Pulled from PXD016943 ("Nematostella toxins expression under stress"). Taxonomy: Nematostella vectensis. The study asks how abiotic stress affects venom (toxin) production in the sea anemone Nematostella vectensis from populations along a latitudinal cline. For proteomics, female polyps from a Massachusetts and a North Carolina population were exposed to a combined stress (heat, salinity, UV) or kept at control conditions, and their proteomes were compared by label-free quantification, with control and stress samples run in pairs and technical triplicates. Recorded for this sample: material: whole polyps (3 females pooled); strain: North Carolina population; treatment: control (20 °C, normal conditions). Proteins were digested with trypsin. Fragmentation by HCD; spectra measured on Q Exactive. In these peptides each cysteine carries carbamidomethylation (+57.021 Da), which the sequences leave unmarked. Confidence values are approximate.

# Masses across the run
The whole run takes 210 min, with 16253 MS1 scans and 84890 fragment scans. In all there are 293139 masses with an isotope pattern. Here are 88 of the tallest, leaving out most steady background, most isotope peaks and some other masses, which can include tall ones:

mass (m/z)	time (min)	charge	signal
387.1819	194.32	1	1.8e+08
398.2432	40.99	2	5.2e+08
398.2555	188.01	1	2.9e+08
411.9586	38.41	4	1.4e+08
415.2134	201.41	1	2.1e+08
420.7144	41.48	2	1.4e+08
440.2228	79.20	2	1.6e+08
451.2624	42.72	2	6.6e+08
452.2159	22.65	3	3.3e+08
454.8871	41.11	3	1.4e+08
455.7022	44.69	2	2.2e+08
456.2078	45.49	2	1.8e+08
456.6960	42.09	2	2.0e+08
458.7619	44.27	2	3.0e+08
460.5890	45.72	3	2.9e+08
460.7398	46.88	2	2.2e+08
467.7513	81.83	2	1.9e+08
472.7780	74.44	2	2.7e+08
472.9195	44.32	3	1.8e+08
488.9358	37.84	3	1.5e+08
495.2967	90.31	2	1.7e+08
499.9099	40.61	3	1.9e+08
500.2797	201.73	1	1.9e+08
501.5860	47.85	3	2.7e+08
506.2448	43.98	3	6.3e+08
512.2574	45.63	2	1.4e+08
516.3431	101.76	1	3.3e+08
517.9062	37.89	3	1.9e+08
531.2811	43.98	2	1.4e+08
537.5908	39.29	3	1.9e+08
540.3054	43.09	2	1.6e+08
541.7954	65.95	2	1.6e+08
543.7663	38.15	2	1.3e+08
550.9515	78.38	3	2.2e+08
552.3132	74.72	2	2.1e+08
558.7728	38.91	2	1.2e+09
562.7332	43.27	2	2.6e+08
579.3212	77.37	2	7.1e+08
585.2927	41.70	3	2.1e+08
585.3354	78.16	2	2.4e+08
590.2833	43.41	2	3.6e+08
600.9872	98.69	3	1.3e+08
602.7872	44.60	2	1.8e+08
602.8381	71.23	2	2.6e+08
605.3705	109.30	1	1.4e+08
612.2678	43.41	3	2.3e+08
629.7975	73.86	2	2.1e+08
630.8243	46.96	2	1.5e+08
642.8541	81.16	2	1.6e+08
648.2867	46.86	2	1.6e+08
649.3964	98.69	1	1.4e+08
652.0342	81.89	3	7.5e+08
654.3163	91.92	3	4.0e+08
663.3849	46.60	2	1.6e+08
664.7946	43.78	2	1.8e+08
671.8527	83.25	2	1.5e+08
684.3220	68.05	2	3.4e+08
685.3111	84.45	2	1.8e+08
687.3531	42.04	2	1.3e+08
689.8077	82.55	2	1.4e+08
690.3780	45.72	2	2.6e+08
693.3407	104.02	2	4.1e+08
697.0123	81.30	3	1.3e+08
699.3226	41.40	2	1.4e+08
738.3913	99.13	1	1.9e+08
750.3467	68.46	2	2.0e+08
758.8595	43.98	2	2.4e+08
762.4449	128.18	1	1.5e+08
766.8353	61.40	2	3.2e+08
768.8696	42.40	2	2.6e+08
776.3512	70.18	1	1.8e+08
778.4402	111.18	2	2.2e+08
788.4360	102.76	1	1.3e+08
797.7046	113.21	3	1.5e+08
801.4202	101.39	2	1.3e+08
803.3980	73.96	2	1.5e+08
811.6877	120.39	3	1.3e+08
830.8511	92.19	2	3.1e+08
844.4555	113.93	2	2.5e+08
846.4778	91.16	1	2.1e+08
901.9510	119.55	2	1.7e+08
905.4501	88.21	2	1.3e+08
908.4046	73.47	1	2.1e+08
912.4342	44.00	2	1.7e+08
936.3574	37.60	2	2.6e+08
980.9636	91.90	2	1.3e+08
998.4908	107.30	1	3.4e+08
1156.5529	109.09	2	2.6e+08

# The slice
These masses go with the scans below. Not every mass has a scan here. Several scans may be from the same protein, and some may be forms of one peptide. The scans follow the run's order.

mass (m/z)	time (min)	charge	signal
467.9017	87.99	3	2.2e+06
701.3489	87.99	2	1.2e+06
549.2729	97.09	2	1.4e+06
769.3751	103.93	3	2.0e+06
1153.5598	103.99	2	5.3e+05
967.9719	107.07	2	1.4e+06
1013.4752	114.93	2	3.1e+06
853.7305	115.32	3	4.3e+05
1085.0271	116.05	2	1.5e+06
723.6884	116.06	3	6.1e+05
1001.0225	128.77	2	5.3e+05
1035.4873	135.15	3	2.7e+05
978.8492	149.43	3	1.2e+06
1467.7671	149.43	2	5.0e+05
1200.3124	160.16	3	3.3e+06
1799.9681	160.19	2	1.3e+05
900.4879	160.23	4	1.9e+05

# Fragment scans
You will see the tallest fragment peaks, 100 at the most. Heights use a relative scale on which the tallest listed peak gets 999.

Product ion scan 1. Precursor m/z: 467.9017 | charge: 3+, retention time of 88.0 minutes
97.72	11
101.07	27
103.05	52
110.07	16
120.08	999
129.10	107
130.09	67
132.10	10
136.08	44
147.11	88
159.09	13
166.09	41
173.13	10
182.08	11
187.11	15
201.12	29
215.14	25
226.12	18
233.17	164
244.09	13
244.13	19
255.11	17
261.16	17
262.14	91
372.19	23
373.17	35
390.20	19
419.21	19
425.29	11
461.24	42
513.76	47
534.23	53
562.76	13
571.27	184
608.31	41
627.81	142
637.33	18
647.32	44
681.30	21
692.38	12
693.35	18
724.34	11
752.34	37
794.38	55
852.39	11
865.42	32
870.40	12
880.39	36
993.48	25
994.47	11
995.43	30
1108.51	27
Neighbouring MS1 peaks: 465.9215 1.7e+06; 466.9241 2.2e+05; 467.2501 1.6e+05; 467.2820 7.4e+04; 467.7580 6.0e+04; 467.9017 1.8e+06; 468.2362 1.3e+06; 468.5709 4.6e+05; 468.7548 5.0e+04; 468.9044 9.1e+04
Proposed peptide: FLDRFDFAQDK 99%
Protein: VWFA domain-containing protein (NEMVEDRAFT_v1g242423, A7S2L7)
Ion assignments:
101.07,immonium Q
120.08,immonium F
129.10,y1-H2O
130.09,y1-NH3
147.11,y1
233.17,a2
244.09,internal QD
244.13,y2-H2O
261.16,b2
262.14,y2
372.19,y3-H2O
373.17,y3-NH3
390.20,y3
419.21,internal DRF
461.24,y4
513.76,y8²⁺
534.23,internal DRFD
562.76,y9-NH3²⁺
571.27,y9²⁺
608.31,y5
627.81,y10²⁺
794.38,b6
852.39,y7-H2O
870.40,y7
994.47,b8-H2O

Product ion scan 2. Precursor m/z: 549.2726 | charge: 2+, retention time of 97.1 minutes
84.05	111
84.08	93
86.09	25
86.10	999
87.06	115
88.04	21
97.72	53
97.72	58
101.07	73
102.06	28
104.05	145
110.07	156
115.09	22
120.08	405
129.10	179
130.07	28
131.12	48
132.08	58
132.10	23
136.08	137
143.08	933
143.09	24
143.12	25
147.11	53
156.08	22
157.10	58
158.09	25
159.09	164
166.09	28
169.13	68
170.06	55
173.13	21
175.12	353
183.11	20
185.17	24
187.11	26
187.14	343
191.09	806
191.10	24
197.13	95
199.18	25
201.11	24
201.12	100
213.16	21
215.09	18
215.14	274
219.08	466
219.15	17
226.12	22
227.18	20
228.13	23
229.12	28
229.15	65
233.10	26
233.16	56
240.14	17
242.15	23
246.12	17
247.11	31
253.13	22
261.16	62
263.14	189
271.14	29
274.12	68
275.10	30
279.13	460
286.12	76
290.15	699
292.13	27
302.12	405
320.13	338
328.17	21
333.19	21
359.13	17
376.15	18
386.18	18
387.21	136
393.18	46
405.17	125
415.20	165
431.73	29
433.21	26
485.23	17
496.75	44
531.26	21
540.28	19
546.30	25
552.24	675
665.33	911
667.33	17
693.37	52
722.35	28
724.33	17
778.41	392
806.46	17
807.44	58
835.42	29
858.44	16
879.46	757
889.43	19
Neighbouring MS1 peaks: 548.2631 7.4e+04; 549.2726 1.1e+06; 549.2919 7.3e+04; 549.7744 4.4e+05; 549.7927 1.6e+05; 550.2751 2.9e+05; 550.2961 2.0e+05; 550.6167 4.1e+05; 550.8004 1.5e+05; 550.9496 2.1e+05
Proposed peptide: SMTLLFDDR 99%
Protein: VWFA domain-containing protein (NEMVEDRAFT_v1g242423, A7S2L7)
Ion assignments:
86.10,immonium L/I
88.04,immonium D
104.05,immonium M
120.08,immonium F
158.09,y1-NH3
175.12,y1
187.14,internal TL-CO
191.09,a2
197.13,internal TL-H2O
199.18,internal LL-CO
215.09,internal MT-H2O
215.14,internal TL
219.08,b2
227.18,internal LL
233.10,internal MT
233.16,internal LF-CO
261.16,internal LF
290.15,y2
292.13,a3
302.12,b3-H2O
320.13,b3
405.17,y3
415.20,b4-H2O
433.21,b4
496.75,y8-H2O²⁺
546.30,b5
552.24,y4
665.33,y5
693.37,b6
778.41,y6
879.46,y7

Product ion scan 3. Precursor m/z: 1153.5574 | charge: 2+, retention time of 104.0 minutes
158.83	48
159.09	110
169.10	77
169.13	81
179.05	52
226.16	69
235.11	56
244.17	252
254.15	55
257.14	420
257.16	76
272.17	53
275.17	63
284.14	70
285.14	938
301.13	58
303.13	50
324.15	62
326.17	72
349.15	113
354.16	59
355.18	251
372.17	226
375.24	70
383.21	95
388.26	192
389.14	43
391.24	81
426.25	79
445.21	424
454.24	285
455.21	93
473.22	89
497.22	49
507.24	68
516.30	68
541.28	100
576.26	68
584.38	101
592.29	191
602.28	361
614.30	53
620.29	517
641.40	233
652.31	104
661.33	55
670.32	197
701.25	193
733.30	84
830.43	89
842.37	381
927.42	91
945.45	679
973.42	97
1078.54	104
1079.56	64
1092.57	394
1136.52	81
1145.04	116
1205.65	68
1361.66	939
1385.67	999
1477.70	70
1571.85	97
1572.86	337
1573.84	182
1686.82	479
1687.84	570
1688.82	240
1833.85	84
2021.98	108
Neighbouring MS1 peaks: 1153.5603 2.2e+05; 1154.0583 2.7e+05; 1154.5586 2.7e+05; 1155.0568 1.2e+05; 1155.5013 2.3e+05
Proposed peptide: HFSTFPLDPADNCYGPVLQK 99%
Protein: VWFA domain-containing protein (NEMVEDRAFT_v1g242423, A7S2L7)
Ion assignments:
169.10,internal PA
235.11,internal FS
254.15,internal GPV
257.14,a2
257.16,y2-H2O
275.17,y2
285.14,b2
326.17,internal PLD
354.16,b3-H2O
372.17,b3
388.26,y3
455.21,b4-H2O
473.22,b4
584.38,y5
592.29,a5
602.28,b5-H2O
620.29,b5
641.40,y6
830.43,b7
927.42,b8-H2O
945.45,b8
1078.54,y9
1145.04,prec-NH3²⁺
1361.66,y12
1686.82,y15
2021.98,y18

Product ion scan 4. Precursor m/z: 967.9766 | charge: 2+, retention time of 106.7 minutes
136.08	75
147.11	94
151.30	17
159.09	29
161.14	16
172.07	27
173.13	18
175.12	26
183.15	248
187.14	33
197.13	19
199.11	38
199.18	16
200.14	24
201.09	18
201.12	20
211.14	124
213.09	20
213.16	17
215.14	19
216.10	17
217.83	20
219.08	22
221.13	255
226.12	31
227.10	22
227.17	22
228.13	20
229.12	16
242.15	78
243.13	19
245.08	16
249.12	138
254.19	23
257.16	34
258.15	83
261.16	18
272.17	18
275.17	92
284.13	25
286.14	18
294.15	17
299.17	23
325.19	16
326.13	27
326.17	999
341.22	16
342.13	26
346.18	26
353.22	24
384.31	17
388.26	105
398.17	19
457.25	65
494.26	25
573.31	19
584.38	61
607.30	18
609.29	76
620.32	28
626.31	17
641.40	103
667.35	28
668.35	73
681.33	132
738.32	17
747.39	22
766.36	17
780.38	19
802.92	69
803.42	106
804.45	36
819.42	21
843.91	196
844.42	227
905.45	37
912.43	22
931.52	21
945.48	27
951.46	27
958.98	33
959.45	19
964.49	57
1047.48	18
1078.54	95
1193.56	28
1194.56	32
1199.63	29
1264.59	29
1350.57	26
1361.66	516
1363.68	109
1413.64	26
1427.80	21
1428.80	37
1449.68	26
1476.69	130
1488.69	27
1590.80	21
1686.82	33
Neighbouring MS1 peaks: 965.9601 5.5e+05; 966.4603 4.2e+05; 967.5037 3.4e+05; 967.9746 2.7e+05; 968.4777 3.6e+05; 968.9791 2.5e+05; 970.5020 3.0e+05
Against scan 3, the neutral mass is about 371.16 Da lighter. Recurring here: scan 3's y2, y3, y5, y6, y9, y12 and y15. Shifted by that mass: that scan's b5 to 249.12 (b2 here).
Proposed peptide: TFPLDPADNCYGPVLQK 99%
Protein: VWFA domain-containing protein (NEMVEDRAFT_v1g242423, A7S2L7)
Ion assignments:
136.08,immonium Y
147.11,y1
221.13,a2
249.12,b2
257.16,y2-H2O
258.15,y2-NH3
275.17,y2
284.13,internal DPA
326.17,internal PLD
341.22,internal VLQ
346.18,b3
388.26,y3
398.17,internal PADN
494.26,internal PLDPA
584.38,y5
609.29,internal PLDPAD
641.40,y6
681.33,y12²⁺
804.45,y7
843.91,y15²⁺
844.42,y15²⁺ M+1
958.98,prec-H2O²⁺
964.49,y8
1078.54,y9
1193.56,y10
1194.56,y10 M+1
1264.59,y11
1361.66,y12
1476.69,y13
1686.82,y15

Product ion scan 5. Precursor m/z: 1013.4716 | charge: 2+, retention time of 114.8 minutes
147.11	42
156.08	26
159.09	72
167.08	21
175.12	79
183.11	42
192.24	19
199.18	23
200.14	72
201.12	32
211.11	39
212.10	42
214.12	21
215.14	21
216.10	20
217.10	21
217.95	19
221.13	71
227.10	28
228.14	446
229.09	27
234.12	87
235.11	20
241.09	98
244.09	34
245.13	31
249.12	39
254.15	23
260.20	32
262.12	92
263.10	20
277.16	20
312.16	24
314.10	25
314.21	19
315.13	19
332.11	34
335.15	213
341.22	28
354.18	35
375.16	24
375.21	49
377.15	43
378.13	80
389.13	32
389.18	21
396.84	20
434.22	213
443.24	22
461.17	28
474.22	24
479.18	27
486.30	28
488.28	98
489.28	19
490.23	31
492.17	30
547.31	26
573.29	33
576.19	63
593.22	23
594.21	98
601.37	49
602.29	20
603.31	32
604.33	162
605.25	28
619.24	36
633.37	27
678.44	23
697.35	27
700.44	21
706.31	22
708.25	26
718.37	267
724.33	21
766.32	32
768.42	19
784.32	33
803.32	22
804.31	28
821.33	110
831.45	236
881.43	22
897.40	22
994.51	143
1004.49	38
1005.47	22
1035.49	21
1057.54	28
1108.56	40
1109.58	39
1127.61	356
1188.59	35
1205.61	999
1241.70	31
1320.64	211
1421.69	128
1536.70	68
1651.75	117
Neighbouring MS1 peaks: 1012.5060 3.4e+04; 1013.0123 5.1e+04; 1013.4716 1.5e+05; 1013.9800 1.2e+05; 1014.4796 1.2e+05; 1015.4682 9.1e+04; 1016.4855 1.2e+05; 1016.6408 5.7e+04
Proposed peptide: INFDDTDPNYLNGLVCR 90%
Protein: VWFA domain-containing protein (NEMVEDRAFT_v1g242423, A7S2L7)
Ion assignments:
175.12,y1
200.14,a2
211.11,b2-NH3
212.10,internal PN
228.14,b2
234.12,internal NF-CO
235.11,internal FD-CO
262.12,internal NF
263.10,internal FD
277.16,internal YL
314.10,internal DDT-H2O
332.11,internal DDT
335.15,y2
375.21,b3
377.15,internal NFD
378.13,internal FDD
434.22,y3
479.18,internal FDDT
490.23,b4
492.17,internal NFDD
547.31,y4
603.31,y10²⁺
604.33,y5
605.25,b5
706.31,b6
718.37,y6
803.32,b7-H2O
804.31,b7-NH3
821.33,b7
831.45,y7
994.51,y8
1108.56,y9
1188.59,y10-NH3
1205.61,y10
1320.64,y11
1421.69,y12
1536.70,y13
1651.75,y14

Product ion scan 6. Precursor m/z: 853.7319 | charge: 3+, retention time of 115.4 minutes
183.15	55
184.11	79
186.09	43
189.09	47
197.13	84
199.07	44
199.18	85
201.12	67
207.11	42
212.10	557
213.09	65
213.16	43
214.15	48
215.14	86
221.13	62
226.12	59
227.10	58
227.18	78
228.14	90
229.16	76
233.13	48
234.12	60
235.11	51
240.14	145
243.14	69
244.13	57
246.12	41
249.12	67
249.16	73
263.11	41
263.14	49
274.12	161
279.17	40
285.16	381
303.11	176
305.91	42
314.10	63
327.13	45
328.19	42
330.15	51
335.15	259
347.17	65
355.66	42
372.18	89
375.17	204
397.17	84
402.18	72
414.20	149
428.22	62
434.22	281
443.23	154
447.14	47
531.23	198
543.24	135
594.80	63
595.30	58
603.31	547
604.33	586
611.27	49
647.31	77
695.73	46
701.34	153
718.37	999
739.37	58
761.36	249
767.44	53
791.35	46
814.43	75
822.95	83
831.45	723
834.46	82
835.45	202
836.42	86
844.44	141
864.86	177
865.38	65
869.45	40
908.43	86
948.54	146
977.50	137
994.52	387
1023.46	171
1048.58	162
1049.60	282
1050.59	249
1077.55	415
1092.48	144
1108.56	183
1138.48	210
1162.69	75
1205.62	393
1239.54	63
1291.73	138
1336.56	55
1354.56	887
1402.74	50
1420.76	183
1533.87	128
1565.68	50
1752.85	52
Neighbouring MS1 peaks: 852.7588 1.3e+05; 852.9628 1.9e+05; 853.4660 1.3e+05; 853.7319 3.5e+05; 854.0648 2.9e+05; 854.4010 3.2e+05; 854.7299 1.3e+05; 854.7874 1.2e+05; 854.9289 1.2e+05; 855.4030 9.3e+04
Compared with scan 5, the neutral mass is about 533.25 Da heavier. Shared peaks include that scan's y3, y5, y6, y7, y8, y9, y10 and y10²⁺. Moved by the same mass: that scan's b3 to 908.43 (b7 here), b4 to 1023.46 (b8 here), b5 to 1138.48 (b9 here), b6 to 1239.54 (b10 here), b7 to 1354.56 (b11 here).
Proposed peptide: FDDRINFDDTDPNYLNGLVCR 99%
Protein: VWFA domain-containing protein (NEMVEDRAFT_v1g242423, A7S2L7)
Ion assignments:
184.11,internal PN-CO
212.10,internal PN
213.09,internal DP
213.16,internal LV
228.14,internal IN
235.11,a2
263.11,b2
285.16,internal LNG
327.13,internal DPN
335.15,y2
372.18,b6-H2O²⁺
375.17,internal PNY
434.22,y3
447.14,internal DDTD
594.80,y10-NH3²⁺
603.31,y10²⁺
604.33,y5
611.27,b10-H2O²⁺
647.31,b5
701.34,y6-NH3
718.37,y6
761.36,b6
814.43,y7-NH3
831.45,y7
864.86,b14²⁺
908.43,b7
977.50,y8-NH3
994.52,y8
1023.46,b8
1108.56,y9
1138.48,b9
1205.62,y10
1239.54,b10
1336.56,b11-H2O
1354.56,b11

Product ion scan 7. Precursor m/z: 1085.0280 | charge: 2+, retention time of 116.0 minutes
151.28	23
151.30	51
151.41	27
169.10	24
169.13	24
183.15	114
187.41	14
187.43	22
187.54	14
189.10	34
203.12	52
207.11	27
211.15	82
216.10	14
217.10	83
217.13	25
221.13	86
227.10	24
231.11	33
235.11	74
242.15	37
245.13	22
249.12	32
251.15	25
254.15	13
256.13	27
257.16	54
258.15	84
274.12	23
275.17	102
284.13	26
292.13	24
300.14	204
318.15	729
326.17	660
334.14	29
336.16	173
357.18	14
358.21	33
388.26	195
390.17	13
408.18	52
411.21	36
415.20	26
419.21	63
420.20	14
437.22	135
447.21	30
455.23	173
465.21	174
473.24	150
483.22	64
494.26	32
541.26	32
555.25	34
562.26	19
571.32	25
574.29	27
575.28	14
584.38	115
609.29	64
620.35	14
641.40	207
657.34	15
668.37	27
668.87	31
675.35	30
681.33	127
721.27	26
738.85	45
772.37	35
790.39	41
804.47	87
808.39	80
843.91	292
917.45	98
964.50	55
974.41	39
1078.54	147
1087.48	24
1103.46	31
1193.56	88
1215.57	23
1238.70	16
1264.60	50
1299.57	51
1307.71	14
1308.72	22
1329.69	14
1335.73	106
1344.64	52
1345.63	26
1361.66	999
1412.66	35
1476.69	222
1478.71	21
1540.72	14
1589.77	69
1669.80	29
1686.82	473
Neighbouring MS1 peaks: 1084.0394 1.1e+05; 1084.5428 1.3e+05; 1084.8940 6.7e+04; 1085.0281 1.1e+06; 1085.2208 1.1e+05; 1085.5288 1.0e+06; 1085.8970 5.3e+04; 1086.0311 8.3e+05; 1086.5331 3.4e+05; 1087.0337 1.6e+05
Compared with scan 3, this peptide measures about 137.06 Da lighter. The peaks in common include that scan's y2, y3, y5, y6, y9, y12 and y15. Shifted by that mass: scan 3's b3 to 235.11 (b2 here), b4 to 336.16 (b3 here), b5 to 483.22 (b4 here), b8 to 808.39 (b7 here).
Proposed peptide: FSTFPLDPADNCYGPVLQK 99%
Protein: VWFA domain-containing protein (NEMVEDRAFT_v1g242423, A7S2L7)
Ion assignments:
169.10,internal PA
183.15,internal PL-CO
207.11,a2
211.15,internal PL
217.10,b2-H2O
217.13,internal FP-CO
221.13,internal TF-CO
231.11,internal TF-H2O
235.11,b2
242.15,internal LQ
245.13,internal FP
249.12,internal TF
254.15,internal GPV
257.16,y2-H2O
258.15,y2-NH3
275.17,y2
284.13,internal DPA
318.15,b3-H2O
326.17,internal PLD
336.16,b3
358.21,internal FPL
388.26,y3
455.23,a4
465.21,b4-H2O
473.24,internal FPLD
483.22,b4
494.26,internal PLDPA
584.38,y5
609.29,internal PLDPAD
641.40,y6
675.35,b6-H2O
681.33,y12²⁺
721.27,internal PADNCY
738.85,y13²⁺
790.39,b7-H2O
804.47,y7
808.39,b7
843.91,y15²⁺
917.45,y16²⁺
964.50,y8
1078.54,y9
1193.56,y10
1264.60,y11
1344.64,y12-NH3
1361.66,y12
1476.69,y13
1589.77,y14
1669.80,y15-NH3
1686.82,y15

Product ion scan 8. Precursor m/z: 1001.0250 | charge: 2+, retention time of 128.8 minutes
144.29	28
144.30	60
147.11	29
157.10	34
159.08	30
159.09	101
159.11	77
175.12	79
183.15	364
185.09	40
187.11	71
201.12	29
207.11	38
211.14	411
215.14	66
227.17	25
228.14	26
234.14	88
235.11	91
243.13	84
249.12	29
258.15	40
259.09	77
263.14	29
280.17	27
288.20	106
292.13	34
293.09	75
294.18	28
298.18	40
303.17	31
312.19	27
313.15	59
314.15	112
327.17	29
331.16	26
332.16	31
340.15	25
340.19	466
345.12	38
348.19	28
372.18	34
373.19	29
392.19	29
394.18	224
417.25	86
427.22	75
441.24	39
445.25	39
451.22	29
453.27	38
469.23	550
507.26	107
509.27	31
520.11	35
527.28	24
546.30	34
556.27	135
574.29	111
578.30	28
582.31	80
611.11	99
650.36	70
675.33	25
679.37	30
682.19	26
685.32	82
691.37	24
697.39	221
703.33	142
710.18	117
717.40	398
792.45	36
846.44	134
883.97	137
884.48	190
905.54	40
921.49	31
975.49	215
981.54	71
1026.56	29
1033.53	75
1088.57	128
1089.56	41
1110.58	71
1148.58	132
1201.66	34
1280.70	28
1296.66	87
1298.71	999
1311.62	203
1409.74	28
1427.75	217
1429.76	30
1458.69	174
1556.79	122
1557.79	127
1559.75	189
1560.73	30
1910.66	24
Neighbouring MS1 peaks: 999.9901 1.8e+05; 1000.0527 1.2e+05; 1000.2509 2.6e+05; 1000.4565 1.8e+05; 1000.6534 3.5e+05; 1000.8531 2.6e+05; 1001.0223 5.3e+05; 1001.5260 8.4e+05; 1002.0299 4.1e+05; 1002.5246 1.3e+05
Proposed peptide: FSPLEEPLLEEPLLCSK 99%
Protein: VWFA domain-containing protein (NEMVEDRAFT_v1g242423, A7S2L7)
Ion assignments:
147.11,y1
207.11,a2
234.14,y2
235.11,b2
280.17,internal SPL-H2O
298.18,internal SPL
314.15,b3-H2O
332.16,b3
340.19,internal PLE
372.18,internal LEE
394.18,y3
417.25,a4
445.25,b4
453.27,internal EPLL
469.23,internal PLEE
507.26,y4
546.30,a5
556.27,b5-H2O
574.29,b5
582.31,internal PLLEE
675.33,a6
679.37,internal PLEEPL
685.32,b6-H2O
703.33,b6
717.40,y6
846.44,y7
883.97,y15²⁺
884.48,y15²⁺ M+1
975.49,y8
1026.56,b9
1088.57,y9
1201.66,y10
1280.70,y11-H2O
1298.71,y11
1409.74,y12-H2O
1427.75,y12
1556.79,y13
1557.79,y13 M+1

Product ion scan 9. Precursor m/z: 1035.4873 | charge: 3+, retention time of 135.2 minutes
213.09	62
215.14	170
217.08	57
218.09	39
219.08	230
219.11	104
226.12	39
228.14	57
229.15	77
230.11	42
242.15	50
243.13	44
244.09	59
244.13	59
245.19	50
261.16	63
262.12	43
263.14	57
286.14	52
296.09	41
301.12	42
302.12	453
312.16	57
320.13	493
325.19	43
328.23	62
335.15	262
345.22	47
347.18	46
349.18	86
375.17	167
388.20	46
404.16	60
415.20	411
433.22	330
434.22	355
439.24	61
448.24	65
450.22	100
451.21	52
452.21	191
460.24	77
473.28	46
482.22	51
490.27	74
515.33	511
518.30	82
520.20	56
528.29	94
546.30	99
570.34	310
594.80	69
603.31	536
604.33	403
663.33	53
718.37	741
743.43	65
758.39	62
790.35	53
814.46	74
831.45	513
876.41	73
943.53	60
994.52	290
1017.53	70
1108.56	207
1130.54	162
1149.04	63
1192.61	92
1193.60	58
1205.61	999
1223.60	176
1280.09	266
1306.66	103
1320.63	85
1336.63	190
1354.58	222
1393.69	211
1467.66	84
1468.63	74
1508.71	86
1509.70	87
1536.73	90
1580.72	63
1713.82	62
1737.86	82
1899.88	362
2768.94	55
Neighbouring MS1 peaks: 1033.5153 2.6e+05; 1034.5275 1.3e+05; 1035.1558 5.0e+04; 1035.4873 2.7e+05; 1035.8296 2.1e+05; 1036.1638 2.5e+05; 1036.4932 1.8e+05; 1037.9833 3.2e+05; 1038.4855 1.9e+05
Against scan 6, the neutral mass is about 545.27 Da heavier. Shared peaks include scan 6's y3, y5, y6, y7, y8, y9, y10 and y10²⁺.
Proposed peptide: SMTLLFDDRINFDDTDPNYLNGLVCR 90%
Protein: VWFA domain-containing protein (NEMVEDRAFT_v1g242423, A7S2L7)
Ion assignments:
213.09,internal DP
215.14,internal TL
217.08,internal DT
219.08,b2
228.14,internal IN
261.16,internal LF
262.12,internal NF
302.12,b3-H2O
320.13,b3
328.23,internal TLL
335.15,y2
375.17,internal PNY
415.20,b4-H2O
433.22,b4
434.22,y3
518.30,a5
528.29,b5-H2O
546.30,b5
594.80,y10-NH3²⁺
603.31,y10²⁺
604.33,y5
718.37,y6
831.45,y7
994.52,y8
1108.56,y9
1149.04,y19²⁺
1192.61,b10
1205.61,y10
1280.09,y21²⁺
1306.66,b11
1320.63,y11
1336.63,y22²⁺
1536.73,y13
1899.88,b16

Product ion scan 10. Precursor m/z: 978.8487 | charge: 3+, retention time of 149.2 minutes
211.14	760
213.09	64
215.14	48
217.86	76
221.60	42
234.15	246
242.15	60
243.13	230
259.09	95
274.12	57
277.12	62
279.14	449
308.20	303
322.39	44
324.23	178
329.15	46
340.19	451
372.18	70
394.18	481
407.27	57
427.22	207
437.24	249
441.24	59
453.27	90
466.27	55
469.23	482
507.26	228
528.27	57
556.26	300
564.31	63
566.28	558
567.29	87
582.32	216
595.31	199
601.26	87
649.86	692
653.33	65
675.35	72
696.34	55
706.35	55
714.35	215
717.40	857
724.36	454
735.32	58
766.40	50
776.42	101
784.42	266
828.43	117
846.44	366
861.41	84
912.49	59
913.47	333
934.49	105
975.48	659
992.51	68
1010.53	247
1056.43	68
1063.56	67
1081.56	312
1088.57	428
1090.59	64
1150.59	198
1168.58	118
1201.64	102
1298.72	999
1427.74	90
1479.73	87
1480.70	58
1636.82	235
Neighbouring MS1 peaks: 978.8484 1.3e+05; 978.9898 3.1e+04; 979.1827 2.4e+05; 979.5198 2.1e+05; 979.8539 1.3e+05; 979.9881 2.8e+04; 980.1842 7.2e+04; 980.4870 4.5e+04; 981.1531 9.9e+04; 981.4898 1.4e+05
Relative to scan 8, the neutral mass is about 933.49 Da heavier. Shared peaks include scan 8's y4, y6, y7, y8, y9, y10, y11 and y12. Shifted by that mass: that scan's b2 to 1168.58 (b11 here), b6 to 1636.82 (b15 here).
Proposed peptide: ASPPIEEPLFSPLEEPLLEEPLLCSK 99%
Protein: VWFA domain-containing protein (NEMVEDRAFT_v1g242423, A7S2L7)
Ion assignments:
211.14,internal PI
215.14,internal IE-CO
234.15,y2
243.13,internal IE
259.09,internal EE
274.12,internal LC
308.20,internal PPI
324.23,internal PLL
340.19,internal PIE
372.18,internal IEE
394.18,y3
427.22,internal SPLE
437.24,internal PPIE
453.27,internal EPLL
466.27,b5
469.23,internal PIEE
507.26,y4
566.28,internal PPIEE
582.32,internal PLLEE
595.31,b6
649.86,y11²⁺
706.35,b7-H2O
717.40,y6
724.36,b7
828.43,y7-H2O
846.44,y7
934.49,b9
975.48,y8
992.51,y17-NH3²⁺
1063.56,b10-H2O
1081.56,b10
1088.57,y9
1150.59,b11-H2O
1168.58,b11
1201.64,y10
1298.72,y11
1427.74,y12
1636.82,b15

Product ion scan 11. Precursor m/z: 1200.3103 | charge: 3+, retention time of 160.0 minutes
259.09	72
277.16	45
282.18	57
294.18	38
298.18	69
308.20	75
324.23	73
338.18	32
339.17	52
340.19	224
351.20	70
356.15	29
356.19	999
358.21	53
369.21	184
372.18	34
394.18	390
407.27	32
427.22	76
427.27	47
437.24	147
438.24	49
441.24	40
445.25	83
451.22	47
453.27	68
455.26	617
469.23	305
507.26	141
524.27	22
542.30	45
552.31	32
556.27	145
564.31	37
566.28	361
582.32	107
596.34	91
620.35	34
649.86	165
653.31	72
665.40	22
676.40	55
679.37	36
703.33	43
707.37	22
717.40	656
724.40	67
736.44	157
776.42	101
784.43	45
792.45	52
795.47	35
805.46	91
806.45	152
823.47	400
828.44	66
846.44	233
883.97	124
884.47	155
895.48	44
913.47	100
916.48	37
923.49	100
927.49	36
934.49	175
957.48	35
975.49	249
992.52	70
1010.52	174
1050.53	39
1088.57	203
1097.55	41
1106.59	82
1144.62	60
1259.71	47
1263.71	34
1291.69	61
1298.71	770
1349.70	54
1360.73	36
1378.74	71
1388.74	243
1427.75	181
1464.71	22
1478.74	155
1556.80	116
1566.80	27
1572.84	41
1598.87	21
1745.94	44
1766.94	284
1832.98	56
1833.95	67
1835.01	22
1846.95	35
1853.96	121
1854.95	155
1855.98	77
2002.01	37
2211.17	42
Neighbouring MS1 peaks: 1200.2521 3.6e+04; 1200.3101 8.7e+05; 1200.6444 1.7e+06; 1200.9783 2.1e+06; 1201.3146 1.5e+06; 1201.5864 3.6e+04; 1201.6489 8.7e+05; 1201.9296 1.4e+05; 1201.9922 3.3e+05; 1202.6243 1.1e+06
Against scan 10, this peptide measures about 664.38 Da heavier. Recurring here: scan 10's y4, y6, y7, y8, y9, y11, y11²⁺ and y12. Moved by the same mass: scan 10's b6 to 1259.71 (b12 here), b7 to 1388.74 (b13 here), b11 to 1832.98 (b17 here).
Proposed peptide: NIQVPLASPPIEEPLFSPLEEPLLEEPLLCSK 99%
Protein: VWFA domain-containing protein (NEMVEDRAFT_v1g242423, A7S2L7)
Ion assignments:
259.09,internal EE
282.18,internal PLA
298.18,internal SPL
308.20,internal PPI
324.23,internal PLL
338.18,b3-H2O
339.17,b3-NH3
340.19,internal PIE
356.19,b3
369.21,internal PLAS
372.18,internal IEE
394.18,y3
427.27,a4
437.24,internal PPIE
438.24,b4-NH3
445.25,internal PLFS
453.27,internal EPLL
455.26,b4
469.23,internal PIEE
507.26,y4
542.30,internal PLFSP
552.31,b5
566.28,internal PPIEE
582.32,internal PLLEE
620.35,y5
649.86,y11²⁺
665.40,b6
679.37,internal PIEEPL
717.40,y6
736.44,b7
805.46,b8-H2O
806.45,b8-NH3
823.47,b8
828.44,y7-H2O
846.44,y7
883.97,y15²⁺
884.47,y15²⁺ M+1
927.49,y16²⁺
957.48,y8-H2O
975.49,y8
1088.57,y9
1259.71,b12
1298.71,y11
1388.74,b13
1427.75,y12
1556.80,y13
1572.84,y28²⁺
1766.94,y15
1832.98,b17
1853.96,y16
2211.17,y19

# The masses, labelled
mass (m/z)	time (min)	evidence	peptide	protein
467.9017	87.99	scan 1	FLDRFDFAQDK	VWFA domain-containing protein (A7S2L7)
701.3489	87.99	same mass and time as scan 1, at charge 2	FLDRFDFAQDK	VWFA domain-containing protein (A7S2L7)
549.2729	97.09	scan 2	SMTLLFDDR	VWFA domain-containing protein (A7S2L7)
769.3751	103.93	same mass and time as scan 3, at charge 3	HFSTFPLDPADNCYGPVLQK	VWFA domain-containing protein (A7S2L7)
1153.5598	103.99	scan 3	HFSTFPLDPADNCYGPVLQK	VWFA domain-containing protein (A7S2L7)
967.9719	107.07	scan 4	TFPLDPADNCYGPVLQK	VWFA domain-containing protein (A7S2L7)
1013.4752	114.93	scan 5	INFDDTDPNYLNGLVCR	VWFA domain-containing protein (A7S2L7)
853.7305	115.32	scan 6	FDDRINFDDTDPNYLNGLVCR	VWFA domain-containing protein (A7S2L7)
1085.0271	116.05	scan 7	FSTFPLDPADNCYGPVLQK	VWFA domain-containing protein (A7S2L7)
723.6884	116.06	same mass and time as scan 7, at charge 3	FSTFPLDPADNCYGPVLQK	VWFA domain-containing protein (A7S2L7)
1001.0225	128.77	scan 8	FSPLEEPLLEEPLLCSK	VWFA domain-containing protein (A7S2L7)
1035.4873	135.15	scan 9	SMTLLFDDRINFDDTDPNYLNGLVCR	VWFA domain-containing protein (A7S2L7)
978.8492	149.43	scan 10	ASPPIEEPLFSPLEEPLLEEPLLCSK	VWFA domain-containing protein (A7S2L7)
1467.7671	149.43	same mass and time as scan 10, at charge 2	ASPPIEEPLFSPLEEPLLEEPLLCSK	VWFA domain-containing protein (A7S2L7)
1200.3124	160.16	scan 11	NIQVPLASPPIEEPLFSPLEEPLLEEPLLCSK	VWFA domain-containing protein (A7S2L7)
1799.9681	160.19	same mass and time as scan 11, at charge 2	NIQVPLASPPIEEPLFSPLEEPLLEEPLLCSK	VWFA domain-containing protein (A7S2L7)
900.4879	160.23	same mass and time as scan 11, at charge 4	NIQVPLASPPIEEPLFSPLEEPLLEEPLLCSK	VWFA domain-containing protein (A7S2L7)

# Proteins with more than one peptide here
- Scans 1, 2, 3, 4, 5, 6, 7, 8, 9, 10 and 11: 11 peptides of VWFA domain-containing protein (NEMVEDRAFT_v1g242423, A7S2L7). These scans cover residues 81-106, 137-156, 177-208 and 237-247 of its 398 residues.